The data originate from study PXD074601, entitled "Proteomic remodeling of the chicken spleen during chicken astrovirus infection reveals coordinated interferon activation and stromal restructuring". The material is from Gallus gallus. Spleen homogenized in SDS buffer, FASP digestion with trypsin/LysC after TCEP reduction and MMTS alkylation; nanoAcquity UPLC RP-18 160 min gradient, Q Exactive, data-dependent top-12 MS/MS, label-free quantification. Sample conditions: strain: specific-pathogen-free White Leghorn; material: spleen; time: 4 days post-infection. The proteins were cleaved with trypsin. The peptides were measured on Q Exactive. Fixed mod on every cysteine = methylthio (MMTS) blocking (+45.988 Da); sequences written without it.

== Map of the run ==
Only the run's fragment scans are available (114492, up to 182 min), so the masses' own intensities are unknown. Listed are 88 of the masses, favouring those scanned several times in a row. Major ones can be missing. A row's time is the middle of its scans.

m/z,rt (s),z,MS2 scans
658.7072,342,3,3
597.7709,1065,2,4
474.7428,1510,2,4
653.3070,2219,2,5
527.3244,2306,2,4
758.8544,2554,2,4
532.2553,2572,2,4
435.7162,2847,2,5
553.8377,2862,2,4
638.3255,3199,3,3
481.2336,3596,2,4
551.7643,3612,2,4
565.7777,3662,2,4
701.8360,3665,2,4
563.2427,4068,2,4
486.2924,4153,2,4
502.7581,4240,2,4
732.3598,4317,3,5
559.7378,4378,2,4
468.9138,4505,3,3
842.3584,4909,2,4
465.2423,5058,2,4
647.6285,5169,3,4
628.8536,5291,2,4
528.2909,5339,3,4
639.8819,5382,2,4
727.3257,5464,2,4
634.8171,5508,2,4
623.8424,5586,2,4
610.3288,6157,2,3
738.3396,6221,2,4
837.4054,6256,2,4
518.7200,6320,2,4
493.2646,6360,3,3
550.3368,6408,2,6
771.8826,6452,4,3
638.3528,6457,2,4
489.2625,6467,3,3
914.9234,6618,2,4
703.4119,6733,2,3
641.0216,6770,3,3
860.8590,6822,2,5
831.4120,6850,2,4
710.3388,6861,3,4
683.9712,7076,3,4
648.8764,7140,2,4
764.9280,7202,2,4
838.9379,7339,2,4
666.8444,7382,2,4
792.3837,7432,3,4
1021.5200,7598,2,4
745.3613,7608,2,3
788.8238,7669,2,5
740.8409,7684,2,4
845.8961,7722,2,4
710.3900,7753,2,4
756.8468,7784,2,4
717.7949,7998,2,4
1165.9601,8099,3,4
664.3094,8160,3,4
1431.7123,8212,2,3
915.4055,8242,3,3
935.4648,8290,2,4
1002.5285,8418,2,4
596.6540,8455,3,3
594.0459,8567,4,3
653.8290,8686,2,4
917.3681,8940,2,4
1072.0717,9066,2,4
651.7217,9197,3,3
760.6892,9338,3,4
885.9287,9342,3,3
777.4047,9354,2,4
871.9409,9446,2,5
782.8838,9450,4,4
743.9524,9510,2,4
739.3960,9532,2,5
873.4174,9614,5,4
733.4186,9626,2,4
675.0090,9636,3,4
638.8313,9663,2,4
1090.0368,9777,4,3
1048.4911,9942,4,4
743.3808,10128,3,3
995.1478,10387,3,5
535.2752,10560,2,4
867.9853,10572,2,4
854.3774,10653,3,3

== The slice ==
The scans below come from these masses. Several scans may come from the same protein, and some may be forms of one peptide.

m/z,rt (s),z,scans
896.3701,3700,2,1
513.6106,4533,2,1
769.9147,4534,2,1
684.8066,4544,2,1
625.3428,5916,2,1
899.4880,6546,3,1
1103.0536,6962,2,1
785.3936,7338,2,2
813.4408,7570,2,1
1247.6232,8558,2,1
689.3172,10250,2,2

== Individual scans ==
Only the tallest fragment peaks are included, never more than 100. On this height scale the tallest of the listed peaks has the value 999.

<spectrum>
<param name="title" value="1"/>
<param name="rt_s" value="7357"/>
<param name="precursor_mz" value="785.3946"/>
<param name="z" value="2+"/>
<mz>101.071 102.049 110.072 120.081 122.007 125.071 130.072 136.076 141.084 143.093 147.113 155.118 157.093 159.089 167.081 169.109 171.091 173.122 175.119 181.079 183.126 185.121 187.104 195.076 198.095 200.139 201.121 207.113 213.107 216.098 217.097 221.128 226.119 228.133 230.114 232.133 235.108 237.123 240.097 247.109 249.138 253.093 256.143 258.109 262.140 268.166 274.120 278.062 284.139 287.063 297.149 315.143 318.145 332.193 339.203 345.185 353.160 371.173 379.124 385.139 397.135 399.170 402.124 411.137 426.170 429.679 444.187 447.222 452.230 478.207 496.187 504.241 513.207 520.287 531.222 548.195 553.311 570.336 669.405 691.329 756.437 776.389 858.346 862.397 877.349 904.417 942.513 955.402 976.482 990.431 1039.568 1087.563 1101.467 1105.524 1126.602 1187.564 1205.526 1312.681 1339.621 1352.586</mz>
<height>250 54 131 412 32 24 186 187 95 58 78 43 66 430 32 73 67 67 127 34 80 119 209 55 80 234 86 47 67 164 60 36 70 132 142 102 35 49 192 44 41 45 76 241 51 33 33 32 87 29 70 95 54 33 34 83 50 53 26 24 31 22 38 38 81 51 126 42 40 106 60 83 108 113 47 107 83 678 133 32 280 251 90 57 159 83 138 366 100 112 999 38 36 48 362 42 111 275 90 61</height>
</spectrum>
Interpretation: QEWSPWSVPQIGR (0.99)
Matched peaks:
| m/z | ion |
|---|---|
| 175.119 | y(1) |
| 570.336 | y(5) |
| 669.405 | y(6) |
| 756.437 | y(7) |
| 942.513 | y(8) |
| 1039.568 | y(9) |
| 520.287 | y(9)^2 |
| 1126.602 | y(10) |
| 1312.681 | y(11) |
| 258.109 | b(2) |
| 444.187 | b(3) |
| 531.222 | b(4) |
| 553.311 | y(5)-NH3 |
| 240.097 | b(2)-H2O |
| 513.207 | b(4)-H2O |
| 101.071 | a(1) |
| 230.114 | a(2) |
| 776.389 | parent-H2O^2 |
| 226.119 | internal PQ |
| 256.143 | internal PW-CO |
| 274.120 | internal WS |
| 284.139 | internal PW |
| 339.203 | internal PQI |
| 353.160 | internal WSP-H2O |
| 371.173 | internal WSP |
Probably mixed in: NTFSQLSELHCDK/2 at m/z 784.35, with y(1) 147.113, b(2) 216.098, y(2) 262.140, y(3) 411.137, y(4) 548.195, y(7) 877.349, y(10) 1205.526

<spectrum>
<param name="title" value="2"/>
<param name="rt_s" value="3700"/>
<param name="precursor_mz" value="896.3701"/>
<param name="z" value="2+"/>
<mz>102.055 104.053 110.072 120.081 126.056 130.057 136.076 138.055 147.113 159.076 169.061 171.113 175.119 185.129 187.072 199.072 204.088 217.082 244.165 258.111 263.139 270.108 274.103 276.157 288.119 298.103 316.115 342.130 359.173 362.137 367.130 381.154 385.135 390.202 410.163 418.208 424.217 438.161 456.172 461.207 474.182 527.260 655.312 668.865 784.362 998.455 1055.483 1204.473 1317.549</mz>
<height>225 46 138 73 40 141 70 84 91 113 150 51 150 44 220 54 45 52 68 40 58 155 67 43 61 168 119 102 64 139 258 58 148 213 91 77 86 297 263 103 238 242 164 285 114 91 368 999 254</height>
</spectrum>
Interpretation: EGESAICGDVEQHNEK as its M+1 isotope (0.99)
Matched peaks:
| m/z | ion |
|---|---|
| 147.113 | y(1) |
| 276.157 | y(2) |
| 390.202 | y(3) |
| 527.260 | y(4) |
| 655.312 | y(5) |
| 784.362 | y(6) |
| 998.455 | y(8) |
| 1055.483 | y(9) |
| 1204.473 | y(10) |
| 1317.549 | y(11) |
| 187.072 | b(2) |
| 316.115 | b(3) |
| 474.182 | b(5) |
| 169.061 | b(2)-H2O |
| 298.103 | b(3)-H2O |
| 385.135 | b(4)-H2O |
| 456.172 | b(5)-H2O |
| 102.055 | a(1) |
| 159.076 | a(2) |
| 288.119 | a(3) |
| 185.129 | internal AI |
| 199.072 | internal ES-H2O |
| 217.082 | internal ES |
| 258.111 | internal EQ |
| 274.103 | internal GES |
| 381.154 | internal HNE |
| 110.072 | H immonium |

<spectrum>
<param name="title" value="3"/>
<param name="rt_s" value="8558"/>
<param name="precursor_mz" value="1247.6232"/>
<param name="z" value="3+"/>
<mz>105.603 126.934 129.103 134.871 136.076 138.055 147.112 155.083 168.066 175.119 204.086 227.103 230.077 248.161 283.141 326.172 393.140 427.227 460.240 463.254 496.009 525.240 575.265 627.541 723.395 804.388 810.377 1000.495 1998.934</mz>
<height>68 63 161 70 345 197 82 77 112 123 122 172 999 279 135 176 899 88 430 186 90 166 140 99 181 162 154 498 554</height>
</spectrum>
Interpretation: unassigned

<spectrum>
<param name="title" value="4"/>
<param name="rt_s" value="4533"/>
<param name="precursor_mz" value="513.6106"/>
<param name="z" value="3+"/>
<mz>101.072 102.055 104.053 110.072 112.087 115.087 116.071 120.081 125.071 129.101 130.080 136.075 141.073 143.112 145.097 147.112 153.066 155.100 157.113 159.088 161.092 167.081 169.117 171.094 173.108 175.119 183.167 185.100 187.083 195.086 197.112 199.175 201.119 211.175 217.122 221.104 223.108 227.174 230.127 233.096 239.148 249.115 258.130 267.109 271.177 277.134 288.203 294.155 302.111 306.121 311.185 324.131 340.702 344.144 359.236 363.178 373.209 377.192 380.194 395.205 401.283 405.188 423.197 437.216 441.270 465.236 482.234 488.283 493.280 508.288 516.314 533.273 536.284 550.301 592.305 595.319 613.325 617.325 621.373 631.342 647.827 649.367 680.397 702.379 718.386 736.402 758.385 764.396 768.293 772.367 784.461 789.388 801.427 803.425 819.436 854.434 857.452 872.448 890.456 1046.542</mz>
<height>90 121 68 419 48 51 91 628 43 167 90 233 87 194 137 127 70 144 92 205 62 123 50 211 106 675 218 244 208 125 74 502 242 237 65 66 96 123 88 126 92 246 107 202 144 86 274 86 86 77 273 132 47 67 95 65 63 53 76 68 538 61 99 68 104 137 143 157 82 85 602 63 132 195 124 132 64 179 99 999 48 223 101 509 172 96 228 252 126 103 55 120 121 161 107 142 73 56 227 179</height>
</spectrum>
Interpretation: LIEHGVSTADDLLR (0.99)
Matched peaks:
| m/z | ion |
|---|---|
| 175.119 | y(1) |
| 288.203 | y(2) |
| 401.283 | y(3) |
| 516.314 | y(4) |
| 631.342 | y(5) |
| 702.379 | y(6) |
| 803.425 | y(7) |
| 890.456 | y(8) |
| 1046.542 | y(10) |
| 592.305 | y(11)^2 |
| 395.205 | y(11)^3 |
| 227.174 | b(2) |
| 493.280 | b(4) |
| 550.301 | b(5) |
| 649.367 | b(6) |
| 736.402 | b(7) |
| 271.177 | y(2)-NH3 |
| 613.325 | y(5)-H2O |
| 872.448 | y(8)-H2O |
| 437.216 | y(8)-NH3^2 |
| 647.827 | y(12)-H2O^2 |
| 718.386 | b(7)-H2O |
| 819.436 | b(8)-H2O |
| 621.373 | a(6) |
| 294.155 | internal HGV |
| 306.121 | internal EHG-H2O |
| 324.131 | internal EHG |
| 344.144 | internal DDL |
| 380.194 | internal IEH |
| 423.197 | internal EHGV |
| 102.055 | E immonium |
| 110.072 | H immonium |
| 112.087 | R-NH3 immonium |

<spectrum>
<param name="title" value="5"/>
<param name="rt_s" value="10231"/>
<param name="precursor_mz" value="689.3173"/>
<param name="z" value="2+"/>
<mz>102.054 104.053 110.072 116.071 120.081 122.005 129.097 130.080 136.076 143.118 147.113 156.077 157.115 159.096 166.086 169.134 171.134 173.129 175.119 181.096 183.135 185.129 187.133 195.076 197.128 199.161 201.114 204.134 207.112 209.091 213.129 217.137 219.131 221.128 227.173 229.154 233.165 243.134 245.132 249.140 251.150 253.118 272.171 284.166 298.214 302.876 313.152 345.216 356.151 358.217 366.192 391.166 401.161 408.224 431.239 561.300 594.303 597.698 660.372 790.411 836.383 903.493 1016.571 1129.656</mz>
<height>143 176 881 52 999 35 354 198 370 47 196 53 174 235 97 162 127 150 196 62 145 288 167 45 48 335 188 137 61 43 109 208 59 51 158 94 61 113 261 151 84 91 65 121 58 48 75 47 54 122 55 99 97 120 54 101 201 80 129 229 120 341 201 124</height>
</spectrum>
Interpretation: none found

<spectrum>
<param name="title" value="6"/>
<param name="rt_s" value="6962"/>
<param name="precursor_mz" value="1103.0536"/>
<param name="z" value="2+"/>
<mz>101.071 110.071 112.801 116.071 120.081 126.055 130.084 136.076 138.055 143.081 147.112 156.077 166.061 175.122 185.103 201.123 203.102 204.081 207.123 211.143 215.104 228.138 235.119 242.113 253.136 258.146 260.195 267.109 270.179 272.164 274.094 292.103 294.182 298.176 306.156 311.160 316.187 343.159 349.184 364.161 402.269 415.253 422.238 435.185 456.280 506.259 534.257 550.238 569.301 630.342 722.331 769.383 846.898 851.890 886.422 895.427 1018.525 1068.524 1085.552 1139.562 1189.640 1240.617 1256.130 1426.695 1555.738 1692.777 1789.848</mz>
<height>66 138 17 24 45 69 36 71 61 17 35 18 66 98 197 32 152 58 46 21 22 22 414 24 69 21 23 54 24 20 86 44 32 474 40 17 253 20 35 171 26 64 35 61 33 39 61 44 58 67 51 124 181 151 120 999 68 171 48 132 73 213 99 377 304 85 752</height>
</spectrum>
Interpretation: TTLVPHEWTAGLEGYSLSSR as its M+1 isotope (0.99)
Matched peaks:
| m/z | ion |
|---|---|
| 175.122 | y(1) |
| 349.184 | y(3) |
| 769.383 | y(7) |
| 1068.524 | y(10) |
| 1139.562 | y(11) |
| 1240.617 | y(12) |
| 1426.695 | y(13) |
| 1555.738 | y(14) |
| 1692.777 | y(15) |
| 846.898 | y(15)^2 |
| 1789.848 | y(16) |
| 895.427 | y(16)^2 |
| 203.102 | b(2) |
| 316.187 | b(3) |
| 415.253 | b(4) |
| 886.422 | y(16)-H2O^2 |
| 298.176 | b(3)-H2O |
| 201.123 | internal SL |
| 207.123 | internal PH-CO |
| 235.119 | internal PH |
| 267.109 | internal HE |
| 364.161 | internal PHE |
| 550.238 | internal PHEW |
| 110.071 | H immonium |
| 136.076 | Y immonium |

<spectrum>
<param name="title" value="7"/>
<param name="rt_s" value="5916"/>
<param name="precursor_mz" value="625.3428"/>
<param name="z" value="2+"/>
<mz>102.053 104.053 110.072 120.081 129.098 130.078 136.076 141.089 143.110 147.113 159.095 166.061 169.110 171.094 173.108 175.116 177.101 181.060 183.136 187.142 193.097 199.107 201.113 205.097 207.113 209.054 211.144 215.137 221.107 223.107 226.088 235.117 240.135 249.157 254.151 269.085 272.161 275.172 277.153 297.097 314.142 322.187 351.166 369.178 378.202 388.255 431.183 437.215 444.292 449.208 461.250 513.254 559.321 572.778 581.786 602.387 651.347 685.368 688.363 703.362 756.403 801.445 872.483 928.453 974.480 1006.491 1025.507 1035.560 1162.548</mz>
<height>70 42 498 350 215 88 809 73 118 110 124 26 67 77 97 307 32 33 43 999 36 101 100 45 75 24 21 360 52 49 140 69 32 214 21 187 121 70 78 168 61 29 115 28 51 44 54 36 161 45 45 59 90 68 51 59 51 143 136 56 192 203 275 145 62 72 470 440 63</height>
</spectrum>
Interpretation: TLYALEDGIVR (0.99)
Matched peaks:
| m/z | ion |
|---|---|
| 444.292 | y(4) |
| 559.321 | y(5) |
| 688.363 | y(6) |
| 801.445 | y(7) |
| 872.483 | y(8) |
| 215.137 | b(2) |
| 378.202 | b(3) |
| 187.142 | a(2) |
| 277.153 | internal LY |
| 136.076 | Y immonium |
Probably mixed in: TLGYNVTLLGAK/2 at m/z 625.36, with y(1) 147.113, b(3) 272.161, y(3) 275.172, y(4) 388.255, y(6) 602.387

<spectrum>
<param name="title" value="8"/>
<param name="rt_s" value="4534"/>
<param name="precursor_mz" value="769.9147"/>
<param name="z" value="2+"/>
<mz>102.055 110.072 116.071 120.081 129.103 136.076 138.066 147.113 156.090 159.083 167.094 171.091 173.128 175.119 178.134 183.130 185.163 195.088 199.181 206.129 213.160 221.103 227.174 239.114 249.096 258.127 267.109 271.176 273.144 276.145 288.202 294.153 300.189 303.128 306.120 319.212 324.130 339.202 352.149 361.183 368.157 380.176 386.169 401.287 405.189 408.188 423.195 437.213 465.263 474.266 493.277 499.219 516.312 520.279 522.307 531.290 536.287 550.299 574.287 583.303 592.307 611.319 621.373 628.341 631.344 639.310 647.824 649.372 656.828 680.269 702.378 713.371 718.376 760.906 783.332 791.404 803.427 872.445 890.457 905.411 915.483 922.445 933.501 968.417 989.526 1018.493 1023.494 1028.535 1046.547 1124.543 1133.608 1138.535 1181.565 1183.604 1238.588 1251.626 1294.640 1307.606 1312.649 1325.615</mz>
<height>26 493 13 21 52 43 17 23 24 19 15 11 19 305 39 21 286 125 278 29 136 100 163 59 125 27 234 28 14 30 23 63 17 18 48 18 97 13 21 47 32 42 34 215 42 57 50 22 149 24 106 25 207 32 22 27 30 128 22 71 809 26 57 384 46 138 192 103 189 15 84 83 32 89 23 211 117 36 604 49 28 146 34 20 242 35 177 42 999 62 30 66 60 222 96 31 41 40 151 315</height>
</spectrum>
Same neutral mass as scan 4, at another charge and at about the same time. Recurring here: that scan's y(3), y(4), y(5), y(6), y(7), y(8), y(10) and y(11)^2.
Interpretation: LIEHGVSTADDLLR (0.99)
Matched peaks:
| m/z | ion |
|---|---|
| 175.119 | y(1) |
| 288.202 | y(2) |
| 401.287 | y(3) |
| 516.312 | y(4) |
| 631.344 | y(5) |
| 702.378 | y(6) |
| 803.427 | y(7) |
| 890.457 | y(8) |
| 989.526 | y(9) |
| 1046.547 | y(10) |
| 1183.604 | y(11) |
| 592.307 | y(11)^2 |
| 1312.649 | y(12) |
| 656.828 | y(12)^2 |
| 713.371 | y(13)^2 |
| 227.174 | b(2) |
| 493.277 | b(4) |
| 550.299 | b(5) |
| 649.372 | b(6) |
| 1138.535 | b(11) |
| 1251.626 | b(12) |
| 271.176 | y(2)-NH3 |
| 872.445 | y(8)-H2O |
| 1028.535 | y(10)-H2O |
| 583.303 | y(11)-H2O^2 |
| 1294.640 | y(12)-H2O |
| 647.824 | y(12)-H2O^2 |
| 199.181 | a(2) |
| 522.307 | a(5) |
| 621.373 | a(6) |
| 760.906 | parent-H2O^2 |
| 167.094 | internal HG-CO |
| 195.088 | internal HG |
| 239.114 | internal EH-CO |
| 249.096 | internal EH-H2O |
| 267.109 | internal EH |
| 306.120 | internal EHG-H2O |
| 324.130 | internal EHG |
| 437.213 | internal IEHG |
| 102.055 | E immonium |
| 110.072 | H immonium |

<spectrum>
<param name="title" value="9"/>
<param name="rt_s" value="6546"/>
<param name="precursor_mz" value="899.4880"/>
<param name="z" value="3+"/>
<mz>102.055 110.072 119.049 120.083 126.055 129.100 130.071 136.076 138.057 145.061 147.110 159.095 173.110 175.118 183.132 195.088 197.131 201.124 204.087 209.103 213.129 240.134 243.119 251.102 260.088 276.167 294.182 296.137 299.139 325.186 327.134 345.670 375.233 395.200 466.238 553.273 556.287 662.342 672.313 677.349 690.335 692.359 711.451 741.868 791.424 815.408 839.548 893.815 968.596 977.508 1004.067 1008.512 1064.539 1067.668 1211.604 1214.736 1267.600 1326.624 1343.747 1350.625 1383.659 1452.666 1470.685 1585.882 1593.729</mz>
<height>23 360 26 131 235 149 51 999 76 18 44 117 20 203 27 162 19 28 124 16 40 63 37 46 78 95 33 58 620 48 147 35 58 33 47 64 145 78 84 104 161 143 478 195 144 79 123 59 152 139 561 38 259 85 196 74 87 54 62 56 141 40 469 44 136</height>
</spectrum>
Interpretation: HGTVASHPPVQLEEFVEKPGGILVR (0.99)
Matched peaks:
| m/z | ion |
|---|---|
| 175.118 | y(1) |
| 711.451 | y(7) |
| 839.548 | y(8) |
| 968.596 | y(9) |
| 1067.668 | y(10) |
| 1214.736 | y(11) |
| 1343.747 | y(12) |
| 1585.882 | y(14) |
| 1004.067 | y(18)^2 |
| 195.088 | b(2) |
| 296.137 | b(3) |
| 395.200 | b(4) |
| 466.238 | b(5) |
| 553.273 | b(6) |
| 690.335 | b(7) |
| 345.670 | b(7)^2 |
| 556.287 | b(11)^2 |
| 677.349 | b(13)^2 |
| 741.868 | b(14)^2 |
| 815.408 | b(15)^2 |
| 672.313 | b(7)-H2O |
| 893.815 | parent-NH3^3 |
| 201.124 | internal TV |
| 294.182 | internal PPV |
| 325.186 | internal PVQ |
| 102.055 | E immonium |
| 110.072 | H immonium |
| 120.083 | F immonium |

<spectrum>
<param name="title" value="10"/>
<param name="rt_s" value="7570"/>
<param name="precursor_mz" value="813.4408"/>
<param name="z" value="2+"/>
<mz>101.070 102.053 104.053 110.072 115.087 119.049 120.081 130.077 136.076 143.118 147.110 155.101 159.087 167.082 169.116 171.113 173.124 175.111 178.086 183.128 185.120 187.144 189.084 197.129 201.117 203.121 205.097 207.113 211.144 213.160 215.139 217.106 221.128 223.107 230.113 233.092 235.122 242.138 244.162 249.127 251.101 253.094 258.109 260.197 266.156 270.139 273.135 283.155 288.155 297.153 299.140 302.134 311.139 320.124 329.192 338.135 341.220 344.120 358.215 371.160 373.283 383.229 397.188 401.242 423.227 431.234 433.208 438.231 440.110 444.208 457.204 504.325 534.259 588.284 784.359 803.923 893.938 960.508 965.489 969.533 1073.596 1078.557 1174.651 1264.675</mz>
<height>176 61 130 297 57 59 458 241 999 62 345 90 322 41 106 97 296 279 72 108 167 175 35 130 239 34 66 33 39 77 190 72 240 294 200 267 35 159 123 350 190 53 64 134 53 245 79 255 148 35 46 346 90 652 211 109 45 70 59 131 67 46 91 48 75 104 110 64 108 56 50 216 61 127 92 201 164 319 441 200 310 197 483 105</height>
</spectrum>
Interpretation: YSSITLNNDIMLIK as its M+1 isotope (0.90)
Matched peaks:
| m/z | ion |
|---|---|
| 147.110 | y(1) |
| 260.197 | y(2) |
| 373.283 | y(3) |
| 504.325 | y(4) |
| 960.508 | y(8) |
| 1073.596 | y(9) |
| 1174.651 | y(10) |
| 251.101 | b(2) |
| 338.135 | b(3) |
| 233.092 | b(2)-H2O |
| 320.124 | b(3)-H2O |
| 433.208 | b(4)-H2O |
| 534.259 | b(5)-H2O |
| 223.107 | a(2) |
| 803.923 | parent-H2O^2 |
| 288.155 | internal SSI |
| 344.120 | internal NND |
| 358.215 | internal IML |
| 457.204 | internal LNND |
| 104.053 | M immonium |
| 136.076 | Y immonium |

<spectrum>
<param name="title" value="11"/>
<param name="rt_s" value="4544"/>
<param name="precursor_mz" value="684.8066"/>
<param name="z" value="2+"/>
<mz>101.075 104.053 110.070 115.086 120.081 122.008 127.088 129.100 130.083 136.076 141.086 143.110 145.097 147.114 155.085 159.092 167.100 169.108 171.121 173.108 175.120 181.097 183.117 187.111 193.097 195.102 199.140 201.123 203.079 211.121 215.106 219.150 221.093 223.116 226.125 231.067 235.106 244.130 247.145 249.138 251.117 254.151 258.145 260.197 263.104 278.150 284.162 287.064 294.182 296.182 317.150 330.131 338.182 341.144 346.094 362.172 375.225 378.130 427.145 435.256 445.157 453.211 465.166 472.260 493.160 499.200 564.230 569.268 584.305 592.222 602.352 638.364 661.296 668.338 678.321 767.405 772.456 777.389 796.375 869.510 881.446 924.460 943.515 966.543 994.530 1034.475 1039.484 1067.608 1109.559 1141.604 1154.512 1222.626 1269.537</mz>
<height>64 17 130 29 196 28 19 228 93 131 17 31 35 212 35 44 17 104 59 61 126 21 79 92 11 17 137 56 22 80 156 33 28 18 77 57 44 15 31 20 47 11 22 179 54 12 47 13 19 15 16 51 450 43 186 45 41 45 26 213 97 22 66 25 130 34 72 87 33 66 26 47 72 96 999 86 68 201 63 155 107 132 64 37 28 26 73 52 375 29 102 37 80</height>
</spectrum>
Interpretation: VDDDFVPQDYR (0.99)
Matched peaks:
| m/z | ion |
|---|---|
| 175.120 | y(1) |
| 338.182 | y(2) |
| 453.211 | y(3) |
| 678.321 | y(5) |
| 777.389 | y(6) |
| 924.460 | y(7) |
| 1039.484 | y(8) |
| 1154.512 | y(9) |
| 1269.537 | y(10) |
| 330.131 | b(3) |
| 445.157 | b(4) |
| 592.222 | b(5) |
| 661.296 | y(5)-NH3 |
| 427.145 | b(4)-H2O |
| 564.230 | a(5) |
| 219.150 | internal FV-CO |
| 235.106 | internal DF-CO |
| 247.145 | internal FV |
| 263.104 | internal DF |
| 341.144 | internal PQD |
| 362.172 | internal DFV |
| 378.130 | internal DDF |
| 493.160 | internal DDDF |
| 120.081 | F immonium |
| 136.076 | Y immonium |

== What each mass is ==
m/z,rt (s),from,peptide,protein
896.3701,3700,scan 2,EGESAICGDVEQHNEK as its M+1 isotope,CRLF3
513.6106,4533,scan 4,LIEHGVSTADDLLR,CRLF3
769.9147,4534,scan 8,LIEHGVSTADDLLR,CRLF3
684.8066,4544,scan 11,VDDDFVPQDYR,CRLF3
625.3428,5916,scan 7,TLYALEDGIVR,MRPL27
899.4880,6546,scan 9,HGTVASHPPVQLEEFVEKPGGILVR,CRLF3
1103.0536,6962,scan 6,TTLVPHEWTAGLEGYSLSSR as its M+1 isotope,CRLF3
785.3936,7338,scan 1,QEWSPWSVPQIGR,CRLF3
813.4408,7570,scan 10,YSSITLNNDIMLIK as its M+1 isotope,Trypsin II-P29 (Q90629)
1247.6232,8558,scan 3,unknown,-
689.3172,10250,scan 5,unknown,-

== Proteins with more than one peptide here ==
- Scans 1, 2, 4, 6, 8, 9 and 11: 6 peptides of Cytokine receptor-like factor 3 (CRLF3, A0A8V1ADY2). These scans cover residues 108-137, 184-208, 212-222 and 267-299 of its 451 residues.